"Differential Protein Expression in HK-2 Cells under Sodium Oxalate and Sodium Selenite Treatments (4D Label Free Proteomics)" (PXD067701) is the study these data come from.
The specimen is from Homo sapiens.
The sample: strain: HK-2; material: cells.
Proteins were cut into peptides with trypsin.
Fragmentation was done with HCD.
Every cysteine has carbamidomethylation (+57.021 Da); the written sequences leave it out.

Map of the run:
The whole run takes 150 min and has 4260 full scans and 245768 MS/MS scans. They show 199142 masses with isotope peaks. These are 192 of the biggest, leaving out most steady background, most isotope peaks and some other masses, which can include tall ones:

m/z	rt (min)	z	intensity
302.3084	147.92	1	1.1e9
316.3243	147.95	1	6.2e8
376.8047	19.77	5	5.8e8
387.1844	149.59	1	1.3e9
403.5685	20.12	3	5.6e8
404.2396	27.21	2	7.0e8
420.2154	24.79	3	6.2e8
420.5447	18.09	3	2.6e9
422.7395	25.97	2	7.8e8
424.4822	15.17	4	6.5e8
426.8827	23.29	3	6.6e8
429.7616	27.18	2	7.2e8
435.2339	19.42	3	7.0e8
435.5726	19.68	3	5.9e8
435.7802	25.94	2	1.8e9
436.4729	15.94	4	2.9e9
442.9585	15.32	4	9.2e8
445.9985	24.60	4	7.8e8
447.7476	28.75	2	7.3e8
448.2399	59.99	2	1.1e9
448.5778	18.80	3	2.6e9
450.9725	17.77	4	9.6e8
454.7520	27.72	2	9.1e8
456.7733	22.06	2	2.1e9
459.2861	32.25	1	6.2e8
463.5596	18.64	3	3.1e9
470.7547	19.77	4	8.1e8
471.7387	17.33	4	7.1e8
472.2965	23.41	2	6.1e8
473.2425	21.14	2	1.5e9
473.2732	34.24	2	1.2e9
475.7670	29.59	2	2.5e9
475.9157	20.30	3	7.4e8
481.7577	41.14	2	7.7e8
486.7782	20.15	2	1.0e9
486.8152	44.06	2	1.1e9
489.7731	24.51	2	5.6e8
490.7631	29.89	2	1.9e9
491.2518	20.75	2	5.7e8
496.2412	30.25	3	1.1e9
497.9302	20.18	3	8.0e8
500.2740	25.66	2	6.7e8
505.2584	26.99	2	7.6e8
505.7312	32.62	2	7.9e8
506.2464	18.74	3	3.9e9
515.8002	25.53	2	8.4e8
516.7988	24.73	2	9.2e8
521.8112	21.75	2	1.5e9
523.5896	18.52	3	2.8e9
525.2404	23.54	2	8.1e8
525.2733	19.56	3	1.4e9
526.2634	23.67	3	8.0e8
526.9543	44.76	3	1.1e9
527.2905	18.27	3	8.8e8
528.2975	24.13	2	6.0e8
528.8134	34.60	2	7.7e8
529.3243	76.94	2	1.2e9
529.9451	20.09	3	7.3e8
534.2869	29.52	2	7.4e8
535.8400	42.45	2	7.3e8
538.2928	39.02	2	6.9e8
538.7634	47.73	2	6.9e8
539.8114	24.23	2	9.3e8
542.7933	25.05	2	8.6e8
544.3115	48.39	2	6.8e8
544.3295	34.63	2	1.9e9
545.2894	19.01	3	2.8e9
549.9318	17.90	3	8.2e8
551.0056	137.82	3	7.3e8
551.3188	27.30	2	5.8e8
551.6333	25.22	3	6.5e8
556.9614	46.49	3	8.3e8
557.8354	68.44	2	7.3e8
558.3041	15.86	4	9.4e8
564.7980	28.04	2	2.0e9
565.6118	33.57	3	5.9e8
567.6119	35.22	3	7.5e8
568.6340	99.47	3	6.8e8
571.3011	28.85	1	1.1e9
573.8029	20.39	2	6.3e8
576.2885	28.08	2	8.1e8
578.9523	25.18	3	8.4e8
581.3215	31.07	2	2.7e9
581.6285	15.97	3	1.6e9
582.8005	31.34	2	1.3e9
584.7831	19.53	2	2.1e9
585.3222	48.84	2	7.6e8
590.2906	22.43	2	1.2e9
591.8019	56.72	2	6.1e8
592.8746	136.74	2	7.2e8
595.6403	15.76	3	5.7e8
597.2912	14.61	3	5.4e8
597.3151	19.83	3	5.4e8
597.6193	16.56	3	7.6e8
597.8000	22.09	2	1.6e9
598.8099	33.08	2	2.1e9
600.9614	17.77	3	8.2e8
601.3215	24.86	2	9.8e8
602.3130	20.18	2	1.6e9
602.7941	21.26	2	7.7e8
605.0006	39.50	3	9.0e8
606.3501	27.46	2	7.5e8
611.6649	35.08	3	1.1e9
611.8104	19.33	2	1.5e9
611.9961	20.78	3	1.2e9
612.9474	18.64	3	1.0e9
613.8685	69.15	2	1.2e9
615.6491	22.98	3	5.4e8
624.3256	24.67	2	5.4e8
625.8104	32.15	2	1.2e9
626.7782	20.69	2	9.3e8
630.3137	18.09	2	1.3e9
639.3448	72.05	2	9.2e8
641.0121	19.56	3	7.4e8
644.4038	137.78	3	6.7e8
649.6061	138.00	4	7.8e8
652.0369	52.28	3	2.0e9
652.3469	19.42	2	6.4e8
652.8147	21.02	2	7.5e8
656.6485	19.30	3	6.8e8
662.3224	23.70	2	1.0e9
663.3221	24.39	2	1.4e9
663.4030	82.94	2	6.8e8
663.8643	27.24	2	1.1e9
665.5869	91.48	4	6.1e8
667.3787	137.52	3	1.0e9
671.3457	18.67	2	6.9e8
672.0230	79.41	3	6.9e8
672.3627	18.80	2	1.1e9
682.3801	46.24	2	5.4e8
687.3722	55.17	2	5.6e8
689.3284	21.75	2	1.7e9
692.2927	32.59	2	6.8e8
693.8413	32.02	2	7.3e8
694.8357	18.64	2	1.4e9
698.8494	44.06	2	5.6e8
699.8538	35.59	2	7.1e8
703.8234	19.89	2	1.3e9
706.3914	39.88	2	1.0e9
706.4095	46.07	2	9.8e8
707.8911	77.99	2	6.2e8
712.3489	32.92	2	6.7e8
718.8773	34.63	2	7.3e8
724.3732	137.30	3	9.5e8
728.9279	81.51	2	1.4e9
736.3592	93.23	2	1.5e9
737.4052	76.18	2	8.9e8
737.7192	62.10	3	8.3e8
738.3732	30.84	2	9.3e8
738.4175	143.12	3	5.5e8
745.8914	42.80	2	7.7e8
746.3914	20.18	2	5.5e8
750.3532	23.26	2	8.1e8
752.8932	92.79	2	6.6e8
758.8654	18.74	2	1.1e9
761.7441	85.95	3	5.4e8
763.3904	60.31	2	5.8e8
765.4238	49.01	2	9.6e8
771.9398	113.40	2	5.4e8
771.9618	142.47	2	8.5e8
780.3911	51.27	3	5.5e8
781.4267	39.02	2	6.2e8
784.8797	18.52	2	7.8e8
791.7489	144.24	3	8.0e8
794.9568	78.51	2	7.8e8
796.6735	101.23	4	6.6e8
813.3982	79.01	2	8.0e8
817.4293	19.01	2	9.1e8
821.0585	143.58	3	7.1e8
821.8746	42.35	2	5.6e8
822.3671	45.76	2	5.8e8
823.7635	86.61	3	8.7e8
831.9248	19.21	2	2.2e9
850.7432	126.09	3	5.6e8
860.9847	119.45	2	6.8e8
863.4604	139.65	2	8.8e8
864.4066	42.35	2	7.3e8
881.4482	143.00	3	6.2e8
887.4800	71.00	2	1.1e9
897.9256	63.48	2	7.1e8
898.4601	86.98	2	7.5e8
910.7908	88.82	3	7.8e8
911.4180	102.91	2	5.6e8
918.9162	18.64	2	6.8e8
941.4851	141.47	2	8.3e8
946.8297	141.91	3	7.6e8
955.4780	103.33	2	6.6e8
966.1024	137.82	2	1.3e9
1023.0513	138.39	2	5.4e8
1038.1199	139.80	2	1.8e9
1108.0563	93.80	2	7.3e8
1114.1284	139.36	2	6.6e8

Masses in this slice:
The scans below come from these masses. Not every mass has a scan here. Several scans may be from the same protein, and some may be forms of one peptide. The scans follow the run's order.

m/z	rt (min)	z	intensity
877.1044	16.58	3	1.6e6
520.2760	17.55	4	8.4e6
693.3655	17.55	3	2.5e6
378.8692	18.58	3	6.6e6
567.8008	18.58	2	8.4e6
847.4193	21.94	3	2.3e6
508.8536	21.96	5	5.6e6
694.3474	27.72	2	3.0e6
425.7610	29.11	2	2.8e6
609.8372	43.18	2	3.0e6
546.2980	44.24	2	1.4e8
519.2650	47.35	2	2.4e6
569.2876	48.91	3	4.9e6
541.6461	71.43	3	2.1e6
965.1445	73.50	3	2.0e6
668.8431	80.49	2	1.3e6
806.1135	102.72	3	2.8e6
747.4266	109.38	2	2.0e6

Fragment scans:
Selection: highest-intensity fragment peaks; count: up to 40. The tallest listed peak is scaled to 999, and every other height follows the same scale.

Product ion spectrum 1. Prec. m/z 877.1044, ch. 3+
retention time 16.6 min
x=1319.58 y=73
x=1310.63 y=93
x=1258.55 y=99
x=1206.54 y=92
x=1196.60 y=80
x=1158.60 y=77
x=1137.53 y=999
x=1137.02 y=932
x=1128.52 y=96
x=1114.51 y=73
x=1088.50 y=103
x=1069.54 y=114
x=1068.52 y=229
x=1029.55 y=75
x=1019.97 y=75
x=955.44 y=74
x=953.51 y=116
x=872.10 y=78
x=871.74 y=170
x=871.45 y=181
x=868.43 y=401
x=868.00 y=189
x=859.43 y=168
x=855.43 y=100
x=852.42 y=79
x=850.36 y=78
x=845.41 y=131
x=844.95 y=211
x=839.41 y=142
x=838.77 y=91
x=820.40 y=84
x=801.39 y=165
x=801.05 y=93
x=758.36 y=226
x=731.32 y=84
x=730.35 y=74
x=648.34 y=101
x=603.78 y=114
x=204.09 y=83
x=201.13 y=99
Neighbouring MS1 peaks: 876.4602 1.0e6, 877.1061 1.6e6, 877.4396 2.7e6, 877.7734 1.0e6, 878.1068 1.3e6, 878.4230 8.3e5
Ions assigned:
| m/z | ion |
|---|---|
| 1137.02 | y20++ |
| 1068.52 | y10 |
| 801.39 | y21+++ isotope |
| 603.78 | b10++ |
| 1088.50 | y19++ |
| 201.13 | a2 |
| 1128.52 | y20-NH3++ |
| 801.05 | y21+++ |
| 1310.63 | y12 |
| 1206.54 | b10 |
| 1196.60 | y11 |
| 852.42 | y8 |
| 1019.97 | y18++ |
| 955.44 | y17++ |
Top candidate: DLKPHEDQQDINKDTSESTTTVK
P(correct): 90%
Lower-ranked matches: none
From: a variant or close relative of Erbin (ERBIN, Q96RT1)

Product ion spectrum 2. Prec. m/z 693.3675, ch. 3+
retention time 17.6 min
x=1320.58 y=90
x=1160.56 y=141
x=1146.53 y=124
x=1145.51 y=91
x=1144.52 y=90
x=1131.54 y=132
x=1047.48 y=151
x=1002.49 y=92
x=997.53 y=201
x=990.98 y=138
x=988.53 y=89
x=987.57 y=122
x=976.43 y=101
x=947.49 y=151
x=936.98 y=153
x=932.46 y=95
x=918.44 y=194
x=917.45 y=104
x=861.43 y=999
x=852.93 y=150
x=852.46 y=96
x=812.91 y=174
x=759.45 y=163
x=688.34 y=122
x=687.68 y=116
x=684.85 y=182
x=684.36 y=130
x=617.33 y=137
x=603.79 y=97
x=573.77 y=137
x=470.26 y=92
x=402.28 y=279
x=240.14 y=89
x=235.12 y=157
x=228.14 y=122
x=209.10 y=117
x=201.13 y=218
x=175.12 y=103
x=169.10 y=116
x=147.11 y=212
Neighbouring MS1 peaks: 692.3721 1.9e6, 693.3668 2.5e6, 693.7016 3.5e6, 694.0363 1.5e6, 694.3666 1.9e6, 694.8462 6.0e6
Ions assigned:
| m/z | ion |
|---|---|
| 861.43 | y15++ |
| 402.28 | y4 |
| 201.13 | a2 |
| 147.11 | y1 |
| 812.91 | y14++ |
| 759.45 | y7 |
| 852.93 | y15-NH3++ |
| 617.33 | y16+++ |
| 987.57 | y9 |
| 687.68 | parent-NH3+++ |
| 603.79 | b10++ |
Top candidate: DLKPHEDQQDINKDVGVK
P(correct): 90%
Lower-ranked matches: none
From: Erbin (ERBIN, Q96RT1)

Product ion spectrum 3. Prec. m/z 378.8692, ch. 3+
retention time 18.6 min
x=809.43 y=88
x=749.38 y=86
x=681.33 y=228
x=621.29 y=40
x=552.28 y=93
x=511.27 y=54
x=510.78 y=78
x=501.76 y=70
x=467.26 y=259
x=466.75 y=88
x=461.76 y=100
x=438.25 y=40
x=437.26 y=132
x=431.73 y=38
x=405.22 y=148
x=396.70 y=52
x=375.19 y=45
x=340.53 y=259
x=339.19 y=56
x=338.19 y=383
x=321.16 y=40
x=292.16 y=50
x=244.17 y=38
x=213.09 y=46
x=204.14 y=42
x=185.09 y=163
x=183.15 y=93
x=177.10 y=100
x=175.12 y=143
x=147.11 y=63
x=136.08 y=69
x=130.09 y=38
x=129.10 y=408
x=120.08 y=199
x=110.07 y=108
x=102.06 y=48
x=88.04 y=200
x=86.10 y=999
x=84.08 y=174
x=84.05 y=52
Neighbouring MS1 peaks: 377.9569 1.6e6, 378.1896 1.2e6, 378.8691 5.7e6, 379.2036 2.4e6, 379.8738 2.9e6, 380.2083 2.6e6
Ions assigned:
| m/z | ion |
|---|---|
| 86.10 | Imm-L/I |
| 338.19 | y2 |
| 340.53 | y8+++ |
| 681.33 | y5 |
| 88.04 | a1 |
| 84.08 | Imm-K-NH3 |
| 185.09 | a2 |
| 405.22 | y6++ |
| 175.12 | y1 |
| 437.26 | y3 |
| 461.76 | y7++ |
| 552.28 | y4 |
| 809.43 | y6 |
| 136.08 | Imm-Y |
| 396.70 | y6-NH3++ |
| 84.05 | Imm-E-H2O |
| 292.16 | b5++ |
| 102.06 | Imm-E |
| 213.09 | b2 |
| 321.16 | y2-NH3 |
Top candidate: DPIKEDVYR
P(correct): 99%
Lower-ranked matches: none
From: Palmitoyl-protein thioesterase 1 (PPT1, P50897)

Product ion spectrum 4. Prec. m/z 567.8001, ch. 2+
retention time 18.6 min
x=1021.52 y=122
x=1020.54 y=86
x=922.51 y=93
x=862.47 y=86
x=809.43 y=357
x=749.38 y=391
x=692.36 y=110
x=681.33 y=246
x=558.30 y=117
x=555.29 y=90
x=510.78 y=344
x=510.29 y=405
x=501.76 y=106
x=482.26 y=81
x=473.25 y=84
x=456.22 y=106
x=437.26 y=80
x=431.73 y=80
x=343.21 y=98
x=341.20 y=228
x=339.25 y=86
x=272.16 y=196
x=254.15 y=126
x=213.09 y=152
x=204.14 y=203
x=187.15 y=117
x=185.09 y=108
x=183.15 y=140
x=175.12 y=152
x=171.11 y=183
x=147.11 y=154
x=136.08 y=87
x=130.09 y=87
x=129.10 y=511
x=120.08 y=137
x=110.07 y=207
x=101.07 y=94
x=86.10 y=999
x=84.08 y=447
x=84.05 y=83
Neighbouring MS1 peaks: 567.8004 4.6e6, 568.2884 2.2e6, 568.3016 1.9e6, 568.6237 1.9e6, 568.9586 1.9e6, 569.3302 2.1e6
Same neutral mass as scan 3, in a different charge state and at about the same time. Recurring here: scan 3's b2, y1, y3, y5 and y6.
Ions assigned:
| m/z | ion |
|---|---|
| 86.10 | Imm-L/I |
| 84.08 | Imm-K-NH3 |
| 510.29 | y8++ |
| 809.43 | y6 |
| 681.33 | y5 |
| 213.09 | b2 |
| 175.12 | y1 |
| 185.09 | a2 |
| 922.51 | y7 |
| 136.08 | Imm-Y |
| 84.05 | Imm-E-H2O |
| 437.26 | y3 |
Top candidate: DPIKEDVYR
P(correct): 99%
Lower-ranked matches: none
From: Palmitoyl-protein thioesterase 1 (PPT1, P50897)

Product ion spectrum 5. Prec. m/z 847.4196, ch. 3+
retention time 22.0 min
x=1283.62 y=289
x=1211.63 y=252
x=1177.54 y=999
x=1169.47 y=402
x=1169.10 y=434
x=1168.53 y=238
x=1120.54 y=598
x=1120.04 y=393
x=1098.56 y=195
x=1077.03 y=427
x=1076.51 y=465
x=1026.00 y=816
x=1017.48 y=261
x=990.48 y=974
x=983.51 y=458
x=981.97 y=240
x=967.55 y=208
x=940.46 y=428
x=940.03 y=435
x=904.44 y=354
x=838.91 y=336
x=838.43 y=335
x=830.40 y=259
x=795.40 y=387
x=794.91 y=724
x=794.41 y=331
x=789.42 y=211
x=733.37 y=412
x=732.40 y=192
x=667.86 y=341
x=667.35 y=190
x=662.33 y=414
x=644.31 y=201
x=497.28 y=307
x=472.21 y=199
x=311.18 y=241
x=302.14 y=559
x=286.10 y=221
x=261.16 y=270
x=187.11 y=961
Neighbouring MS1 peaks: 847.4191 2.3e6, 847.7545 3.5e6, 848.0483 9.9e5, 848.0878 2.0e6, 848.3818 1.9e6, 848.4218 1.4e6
Ions assigned:
| m/z | ion |
|---|---|
| 1177.54 | y21++ |
| 990.48 | y17++ |
| 187.11 | b2 |
| 1026.00 | y18++ |
| 1120.54 | y20++ isotope |
| 302.14 | b3 |
| 1076.51 | y19++ |
| 983.51 | y8 |
| 733.37 | y6 |
| 1120.04 | y20++ |
| 904.44 | b17++ |
| 838.43 | y14-NH3++ |
| 261.16 | y2 |
| 1017.48 | y18-NH3++ |
| 1211.63 | y10 |
| 981.97 | y17-NH3++ |
| 1168.53 | y21-H2O++ |
| 789.42 | y13++ |
| 472.21 | b5-H2O |
| 1098.56 | y9 |
Top candidate: SVDSTATADDTHKLDHINMNLNK
P(correct): 90%
Lower-ranked matches: none
From: Erbin (ERBIN, Q96RT1)

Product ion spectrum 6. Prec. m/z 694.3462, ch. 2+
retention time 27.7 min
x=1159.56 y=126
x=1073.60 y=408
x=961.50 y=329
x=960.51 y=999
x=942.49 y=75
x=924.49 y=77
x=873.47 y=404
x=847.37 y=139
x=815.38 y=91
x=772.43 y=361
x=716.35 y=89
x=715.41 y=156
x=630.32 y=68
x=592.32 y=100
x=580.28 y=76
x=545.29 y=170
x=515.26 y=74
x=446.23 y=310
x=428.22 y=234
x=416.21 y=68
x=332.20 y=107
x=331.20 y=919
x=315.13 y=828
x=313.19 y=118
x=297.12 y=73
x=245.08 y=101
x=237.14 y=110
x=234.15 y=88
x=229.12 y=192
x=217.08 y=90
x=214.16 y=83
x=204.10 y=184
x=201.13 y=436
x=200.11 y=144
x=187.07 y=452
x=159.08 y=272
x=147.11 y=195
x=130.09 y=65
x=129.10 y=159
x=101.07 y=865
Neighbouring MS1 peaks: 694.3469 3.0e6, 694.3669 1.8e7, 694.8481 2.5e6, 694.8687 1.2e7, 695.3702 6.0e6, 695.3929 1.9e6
Ions assigned:
| m/z | ion |
|---|---|
| 101.07 | Imm-Q |
| 201.13 | a2 |
| 428.22 | b4 |
| 147.11 | y1 |
| 229.12 | b2 |
| 129.10 | y1-H2O |
| 847.37 | y8 |
| 1159.56 | y11 |
| 716.35 | y7 |
| 580.28 | y11++ |
| 515.26 | y5 |
| 130.09 | y1-NH3 |
Top candidate: DLAQLMNSSGSHK
P(correct): 75%
Lower-ranked matches: none
From: COP9 signalosome complex subunit 4 (COPS4, Q9BT78), if the peptide is right

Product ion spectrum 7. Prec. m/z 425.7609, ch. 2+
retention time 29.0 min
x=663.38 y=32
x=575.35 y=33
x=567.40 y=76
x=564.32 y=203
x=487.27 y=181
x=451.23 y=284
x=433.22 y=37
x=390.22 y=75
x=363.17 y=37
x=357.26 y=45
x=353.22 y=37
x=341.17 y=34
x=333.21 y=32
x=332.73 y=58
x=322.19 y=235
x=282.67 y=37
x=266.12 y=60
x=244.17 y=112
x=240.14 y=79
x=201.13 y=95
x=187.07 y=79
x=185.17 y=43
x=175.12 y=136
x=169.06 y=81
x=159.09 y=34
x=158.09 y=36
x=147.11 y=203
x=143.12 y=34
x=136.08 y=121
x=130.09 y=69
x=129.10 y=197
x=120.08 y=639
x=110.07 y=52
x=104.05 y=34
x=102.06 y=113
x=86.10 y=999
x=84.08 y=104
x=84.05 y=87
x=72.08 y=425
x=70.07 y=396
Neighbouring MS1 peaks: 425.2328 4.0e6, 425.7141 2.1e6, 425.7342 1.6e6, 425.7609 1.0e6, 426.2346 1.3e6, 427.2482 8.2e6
Ions assigned:
| m/z | ion |
|---|---|
| 86.10 | Imm-L/I |
| 70.07 | Imm-P |
| 147.11 | y1 |
| 129.10 | y1-H2O |
| 102.06 | a1 |
| 244.17 | y2 |
| 84.08 | Imm-K-NH3 |
| 84.05 | Imm-E-H2O |
| 169.06 | b2-H2O |
| 187.07 | b2 |
| 567.40 | y5 |
| 130.09 | y1-NH3 |
| 266.12 | b3-H2O |
| 332.73 | y6++ |
| 357.26 | y3 |
| 363.17 | b4-H2O |
Top candidate: EGPPLLPK
P(correct): 99%
Lower-ranked matches: none
From: Rab11 family-interacting protein 1 (RAB11FIP1, Q6WKZ4)

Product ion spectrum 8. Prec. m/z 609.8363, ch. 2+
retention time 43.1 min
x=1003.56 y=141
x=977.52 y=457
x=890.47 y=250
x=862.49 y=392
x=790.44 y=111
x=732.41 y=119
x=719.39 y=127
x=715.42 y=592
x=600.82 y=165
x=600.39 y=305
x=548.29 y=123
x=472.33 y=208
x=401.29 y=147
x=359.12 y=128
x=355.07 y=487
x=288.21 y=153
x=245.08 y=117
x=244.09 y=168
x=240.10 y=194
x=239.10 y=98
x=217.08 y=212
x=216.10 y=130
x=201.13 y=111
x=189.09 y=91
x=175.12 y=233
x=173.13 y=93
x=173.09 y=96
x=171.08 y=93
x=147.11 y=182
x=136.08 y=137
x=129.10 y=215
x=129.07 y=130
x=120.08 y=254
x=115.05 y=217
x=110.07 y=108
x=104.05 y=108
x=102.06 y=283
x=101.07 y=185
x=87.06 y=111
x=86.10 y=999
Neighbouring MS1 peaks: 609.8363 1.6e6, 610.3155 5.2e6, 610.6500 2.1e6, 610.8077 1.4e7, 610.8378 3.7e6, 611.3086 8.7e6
Ions assigned:
| m/z | ion |
|---|---|
| 86.10 | Imm-L/I |
| 129.10 | y1-H2O |
| 101.07 | a1 |
| 147.11 | y1 |
| 600.82 | parent-H2O++ |
| 1003.56 | y10 |
| 216.10 | b2 |
| 548.29 | y5 |
| 732.41 | y7 |
| 104.05 | Imm-M |
Top candidate: QSLSAAIAAMQK
P(correct): 70%
Lower-ranked matches: none
From: Matrix metalloproteinase-14 (MMP14, P50281), if the peptide is right

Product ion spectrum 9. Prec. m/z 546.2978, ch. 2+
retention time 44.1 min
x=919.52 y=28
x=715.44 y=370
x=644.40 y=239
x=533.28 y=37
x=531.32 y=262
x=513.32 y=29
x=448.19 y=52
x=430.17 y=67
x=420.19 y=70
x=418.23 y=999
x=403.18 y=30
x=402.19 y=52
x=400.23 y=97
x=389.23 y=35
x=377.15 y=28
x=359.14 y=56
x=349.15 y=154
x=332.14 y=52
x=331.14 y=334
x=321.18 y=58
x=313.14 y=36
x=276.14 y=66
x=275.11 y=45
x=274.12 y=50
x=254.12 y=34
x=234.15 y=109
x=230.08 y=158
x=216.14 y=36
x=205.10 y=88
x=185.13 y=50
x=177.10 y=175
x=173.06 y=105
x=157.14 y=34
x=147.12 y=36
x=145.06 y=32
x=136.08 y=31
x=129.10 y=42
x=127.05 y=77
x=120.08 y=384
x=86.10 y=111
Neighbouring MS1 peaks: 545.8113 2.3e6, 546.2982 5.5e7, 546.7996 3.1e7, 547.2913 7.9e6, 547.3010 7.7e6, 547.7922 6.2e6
Ions assigned: no assignments
Top candidate: no confident match

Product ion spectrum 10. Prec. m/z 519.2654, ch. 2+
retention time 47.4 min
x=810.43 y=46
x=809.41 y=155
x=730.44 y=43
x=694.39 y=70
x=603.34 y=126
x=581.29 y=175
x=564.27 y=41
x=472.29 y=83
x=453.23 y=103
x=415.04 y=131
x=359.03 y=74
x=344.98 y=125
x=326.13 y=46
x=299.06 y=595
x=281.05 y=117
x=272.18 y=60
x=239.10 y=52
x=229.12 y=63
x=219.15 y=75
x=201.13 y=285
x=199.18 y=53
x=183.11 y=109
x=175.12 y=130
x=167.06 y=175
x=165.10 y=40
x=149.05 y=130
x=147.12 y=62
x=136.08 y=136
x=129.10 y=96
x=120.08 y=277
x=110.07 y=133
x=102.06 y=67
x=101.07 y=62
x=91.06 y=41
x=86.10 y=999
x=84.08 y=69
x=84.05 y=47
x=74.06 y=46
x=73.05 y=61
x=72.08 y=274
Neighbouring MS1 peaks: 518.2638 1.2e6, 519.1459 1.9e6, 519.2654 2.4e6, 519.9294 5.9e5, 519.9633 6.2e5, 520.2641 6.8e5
Ions assigned:
| m/z | ion |
|---|---|
| 86.10 | Imm-L/I |
| 201.13 | a2 |
| 120.08 | Imm-F |
| 72.08 | Imm-V |
| 581.29 | y4 |
| 809.41 | y6 |
| 175.12 | y1 |
| 453.23 | y3 |
| 694.39 | y5 |
| 102.06 | a1 |
| 229.12 | b2 |
| 101.07 | Imm-Q |
| 84.05 | Imm-E-H2O |
| 564.27 | y4-NH3 |
Top candidate: EVDIQFMR
P(correct): 65%
Lower-ranked matches: none
From: Rab11 family-interacting protein 1 (RAB11FIP1, Q6WKZ4), if the peptide is right

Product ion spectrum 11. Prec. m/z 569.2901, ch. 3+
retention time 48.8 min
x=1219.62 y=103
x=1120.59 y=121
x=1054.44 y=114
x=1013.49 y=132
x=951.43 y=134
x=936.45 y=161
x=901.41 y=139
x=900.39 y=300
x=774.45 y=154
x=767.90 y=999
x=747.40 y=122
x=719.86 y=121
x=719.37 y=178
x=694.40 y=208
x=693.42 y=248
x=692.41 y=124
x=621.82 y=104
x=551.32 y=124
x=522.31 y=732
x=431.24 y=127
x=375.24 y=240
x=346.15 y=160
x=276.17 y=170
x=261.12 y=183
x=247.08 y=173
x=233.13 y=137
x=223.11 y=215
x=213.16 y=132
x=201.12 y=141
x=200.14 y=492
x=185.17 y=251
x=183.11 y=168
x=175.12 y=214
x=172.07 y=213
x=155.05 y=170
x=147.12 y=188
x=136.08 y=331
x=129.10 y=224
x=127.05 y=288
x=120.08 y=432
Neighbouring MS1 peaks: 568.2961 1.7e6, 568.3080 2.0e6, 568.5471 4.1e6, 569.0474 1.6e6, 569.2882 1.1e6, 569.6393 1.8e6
Ions assigned:
| m/z | ion |
|---|---|
| 767.90 | y13++ |
| 522.31 | y4 |
| 120.08 | Imm-F |
| 375.24 | y3 |
| 175.12 | y1 |
| 172.07 | b2 |
| 719.37 | y12++ |
| 155.05 | b2-NH3 |
| 276.17 | y2 |
| 692.41 | y6 |
| 1054.44 | b10-NH3 |
Top candidate: GNPFRPDDDGIFVTR
P(correct): 90%
Lower-ranked matches: none
From: Erbin (ERBIN, Q96RT1)

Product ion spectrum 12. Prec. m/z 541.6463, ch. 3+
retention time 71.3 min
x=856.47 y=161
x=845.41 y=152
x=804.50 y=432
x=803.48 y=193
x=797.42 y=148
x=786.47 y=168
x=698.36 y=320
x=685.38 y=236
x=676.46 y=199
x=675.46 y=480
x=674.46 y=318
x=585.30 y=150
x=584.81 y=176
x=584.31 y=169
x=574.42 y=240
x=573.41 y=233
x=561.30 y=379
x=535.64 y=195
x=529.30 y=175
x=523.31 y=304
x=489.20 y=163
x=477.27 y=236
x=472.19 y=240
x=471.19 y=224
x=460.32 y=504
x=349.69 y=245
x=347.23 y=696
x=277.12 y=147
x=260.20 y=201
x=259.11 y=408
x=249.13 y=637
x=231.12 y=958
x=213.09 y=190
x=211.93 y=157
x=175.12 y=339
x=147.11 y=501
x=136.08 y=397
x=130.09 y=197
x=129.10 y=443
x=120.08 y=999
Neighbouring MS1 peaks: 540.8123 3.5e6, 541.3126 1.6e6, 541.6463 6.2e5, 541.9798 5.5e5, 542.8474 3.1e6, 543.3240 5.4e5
Ions assigned:
| m/z | ion |
|---|---|
| 120.08 | Imm-F |
| 561.30 | y5 |
| 175.12 | y1 |
| 698.36 | y6 |
| 523.31 | b9-NH3++ |
| 349.69 | y6++ |
| 535.64 | parent-H2O+++ |
| 584.81 | y10-NH3++ |
| 529.30 | y9++ |
Top candidate: QPVLQIFVHGESLR
P(correct): 75%
Lower-ranked matches: none
From: Long-chain-fatty-acid--CoA ligase 5 (ACSL5, Q9ULC5), if the peptide is right

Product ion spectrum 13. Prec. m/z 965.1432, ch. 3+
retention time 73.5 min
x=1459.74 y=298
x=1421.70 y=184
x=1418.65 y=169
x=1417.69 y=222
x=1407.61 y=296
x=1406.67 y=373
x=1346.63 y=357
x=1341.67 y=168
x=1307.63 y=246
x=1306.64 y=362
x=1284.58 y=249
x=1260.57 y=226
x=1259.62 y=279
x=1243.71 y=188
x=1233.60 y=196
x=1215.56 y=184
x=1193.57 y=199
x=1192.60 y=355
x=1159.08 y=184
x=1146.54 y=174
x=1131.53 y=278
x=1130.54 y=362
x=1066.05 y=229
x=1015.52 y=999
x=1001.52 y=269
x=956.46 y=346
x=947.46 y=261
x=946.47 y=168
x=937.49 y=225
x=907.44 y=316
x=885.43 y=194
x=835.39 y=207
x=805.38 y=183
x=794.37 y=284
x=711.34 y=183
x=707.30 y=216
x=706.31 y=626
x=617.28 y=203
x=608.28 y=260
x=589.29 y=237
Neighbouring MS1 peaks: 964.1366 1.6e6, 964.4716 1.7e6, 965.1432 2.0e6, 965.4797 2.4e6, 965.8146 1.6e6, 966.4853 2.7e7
Ions assigned:
| m/z | ion |
|---|---|
| 1346.63 | b11 |
| 907.44 | y8 |
| 1459.74 | b12 |
| 608.28 | b10-H2O++ |
| 617.28 | b10++ |
| 1215.56 | b10-H2O |
| 1146.54 | b9 |
Top candidate: IRQEDENFNSLLQNGDILNSSTEEK
P(correct): 60%
Lower-ranked matches: none
From: Erbin (ERBIN, Q96RT1), if the peptide is right

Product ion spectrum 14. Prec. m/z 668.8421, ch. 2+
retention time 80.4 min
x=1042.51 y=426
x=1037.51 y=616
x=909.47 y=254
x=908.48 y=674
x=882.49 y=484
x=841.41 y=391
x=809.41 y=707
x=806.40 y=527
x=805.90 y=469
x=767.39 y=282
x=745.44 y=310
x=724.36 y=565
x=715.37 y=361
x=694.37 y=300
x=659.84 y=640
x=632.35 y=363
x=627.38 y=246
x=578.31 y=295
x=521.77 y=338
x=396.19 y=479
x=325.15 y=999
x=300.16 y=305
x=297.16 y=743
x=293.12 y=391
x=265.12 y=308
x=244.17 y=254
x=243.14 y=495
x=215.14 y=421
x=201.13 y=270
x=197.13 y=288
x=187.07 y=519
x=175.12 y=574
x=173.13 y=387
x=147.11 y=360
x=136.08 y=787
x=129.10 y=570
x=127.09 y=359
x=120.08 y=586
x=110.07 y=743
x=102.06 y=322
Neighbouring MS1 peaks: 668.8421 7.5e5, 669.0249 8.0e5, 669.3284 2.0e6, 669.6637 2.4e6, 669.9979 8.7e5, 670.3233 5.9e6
Ions assigned:
| m/z | ion |
|---|---|
| 809.41 | y6 |
| 908.48 | y7 |
| 659.84 | parent-H2O++ |
| 1037.51 | y8 |
| 120.08 | Imm-F |
| 175.12 | y1 |
| 187.07 | b2 |
| 396.19 | y6-H2O++ |
| 102.06 | Imm-E |
| 300.16 | b3 |
| 694.37 | y5 |
Top candidate: GEIEVDIQFMR
P(correct): 99%
Lower-ranked matches: none
From: Rab11 family-interacting protein 1 (RAB11FIP1, Q6WKZ4)

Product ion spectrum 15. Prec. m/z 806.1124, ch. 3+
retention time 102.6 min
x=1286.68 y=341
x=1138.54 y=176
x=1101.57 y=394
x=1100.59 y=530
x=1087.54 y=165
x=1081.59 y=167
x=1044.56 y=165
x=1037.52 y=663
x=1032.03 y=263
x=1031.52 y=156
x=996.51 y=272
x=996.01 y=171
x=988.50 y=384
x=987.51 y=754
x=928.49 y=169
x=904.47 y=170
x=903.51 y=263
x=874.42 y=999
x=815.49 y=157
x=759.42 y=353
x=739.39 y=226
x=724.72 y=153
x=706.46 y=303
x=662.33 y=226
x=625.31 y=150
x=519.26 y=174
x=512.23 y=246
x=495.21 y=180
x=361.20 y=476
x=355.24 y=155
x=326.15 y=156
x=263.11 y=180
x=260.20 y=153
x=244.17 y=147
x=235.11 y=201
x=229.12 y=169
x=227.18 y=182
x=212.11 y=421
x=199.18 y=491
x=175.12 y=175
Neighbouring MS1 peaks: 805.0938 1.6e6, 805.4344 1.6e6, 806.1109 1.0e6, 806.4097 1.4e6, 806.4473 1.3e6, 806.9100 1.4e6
Ions assigned:
| m/z | ion |
|---|---|
| 987.51 | y18-NH3++ |
| 199.18 | a2 |
| 996.51 | y18++ isotope |
| 1032.03 | y19++ isotope |
| 227.18 | b2 |
| 996.01 | y18++ |
| 1081.59 | y10 |
| 815.49 | y8 |
| 1031.52 | y19++ |
| 355.24 | b3 |
| 260.20 | y2 |
Top candidate: IIQAN[Deamidated]GYSFINIEHGQAVSLLK
P(correct): 60%
Lower-ranked matches: IIQANGYSFIN[Deamidated]IEHGQAVSLLK, probability 5%
Too few site-determining ions to place the modification firmly.
From: Erbin (ERBIN, Q96RT1), if the peptide is right

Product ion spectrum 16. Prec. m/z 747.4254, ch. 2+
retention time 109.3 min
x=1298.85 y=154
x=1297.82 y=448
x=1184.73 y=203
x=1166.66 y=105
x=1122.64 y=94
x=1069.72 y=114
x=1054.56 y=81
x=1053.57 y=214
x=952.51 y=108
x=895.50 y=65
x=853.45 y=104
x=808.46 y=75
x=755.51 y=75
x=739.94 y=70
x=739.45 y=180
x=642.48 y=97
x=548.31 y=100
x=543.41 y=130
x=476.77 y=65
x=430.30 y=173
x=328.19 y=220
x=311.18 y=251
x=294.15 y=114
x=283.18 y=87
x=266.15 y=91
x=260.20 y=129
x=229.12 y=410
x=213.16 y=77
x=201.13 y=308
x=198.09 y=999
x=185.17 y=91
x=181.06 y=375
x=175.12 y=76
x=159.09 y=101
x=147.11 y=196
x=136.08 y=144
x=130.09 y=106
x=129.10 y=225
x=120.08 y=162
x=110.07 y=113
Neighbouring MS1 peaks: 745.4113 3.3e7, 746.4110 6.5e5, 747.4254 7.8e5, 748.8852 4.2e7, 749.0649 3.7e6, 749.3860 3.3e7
Ions assigned:
| m/z | ion |
|---|---|
| 229.12 | b2 |
| 201.13 | a2 |
| 129.10 | y1-H2O |
| 328.19 | b3 |
| 1053.57 | y10 |
| 147.11 | y1 |
| 120.08 | Imm-F |
| 130.09 | y1-NH3 |
| 1166.66 | y11 |
| 548.31 | y5 |
| 808.46 | y7 |
| 895.50 | y8 |
Top candidate: DIVLGTSFLSINSK
P(correct): 99%
Lower-ranked matches: none
From: Erbin (ERBIN, Q96RT1)

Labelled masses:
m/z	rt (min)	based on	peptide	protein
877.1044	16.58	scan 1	DLKPHEDQQDINKDTSESTTTVK	a variant or close relative of ERBIN
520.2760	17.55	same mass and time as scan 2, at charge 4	DLKPHEDQQDINKDVGVK	ERBIN
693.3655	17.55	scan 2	DLKPHEDQQDINKDVGVK	ERBIN
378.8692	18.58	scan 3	DPIKEDVYR	PPT1
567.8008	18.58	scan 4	DPIKEDVYR	PPT1
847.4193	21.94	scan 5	SVDSTATADDTHKLDHINMNLNK	ERBIN
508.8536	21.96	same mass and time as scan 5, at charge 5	SVDSTATADDTHKLDHINMNLNK	ERBIN
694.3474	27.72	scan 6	DLAQLMNSSGSHK (uncertain)	COPS4, if the peptide is right
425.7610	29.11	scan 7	EGPPLLPK	RAB11FIP1
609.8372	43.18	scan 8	QSLSAAIAAMQK (uncertain)	MMP14, if the peptide is right
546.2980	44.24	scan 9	unknown	-
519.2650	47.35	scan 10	EVDIQFMR (uncertain)	RAB11FIP1, if the peptide is right
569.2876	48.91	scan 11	GNPFRPDDDGIFVTR	ERBIN
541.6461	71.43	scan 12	QPVLQIFVHGESLR (uncertain)	ACSL5, if the peptide is right
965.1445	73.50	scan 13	IRQEDENFNSLLQNGDILNSSTEEK (uncertain)	ERBIN, if the peptide is right
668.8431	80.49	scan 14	GEIEVDIQFMR	RAB11FIP1
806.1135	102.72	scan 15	IIQAN[Deamidated]GYSFINIEHGQAVSLLK (uncertain)	ERBIN, if the peptide is right
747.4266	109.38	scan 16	DIVLGTSFLSINSK	ERBIN

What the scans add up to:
- Scans 1, 2, 5, 11 and 16: 5 peptides of Erbin (ERBIN, Q96RT1) or of its close relatives. Scans 13 and 15 may belong here too.
- Scans 7 and 14: 2 peptides of Rab11 family-interacting protein 1 (RAB11FIP1, Q6WKZ4). These scans cover residues 140-150 and 626-633 of its 1283 residues. Scan 10 may belong here too.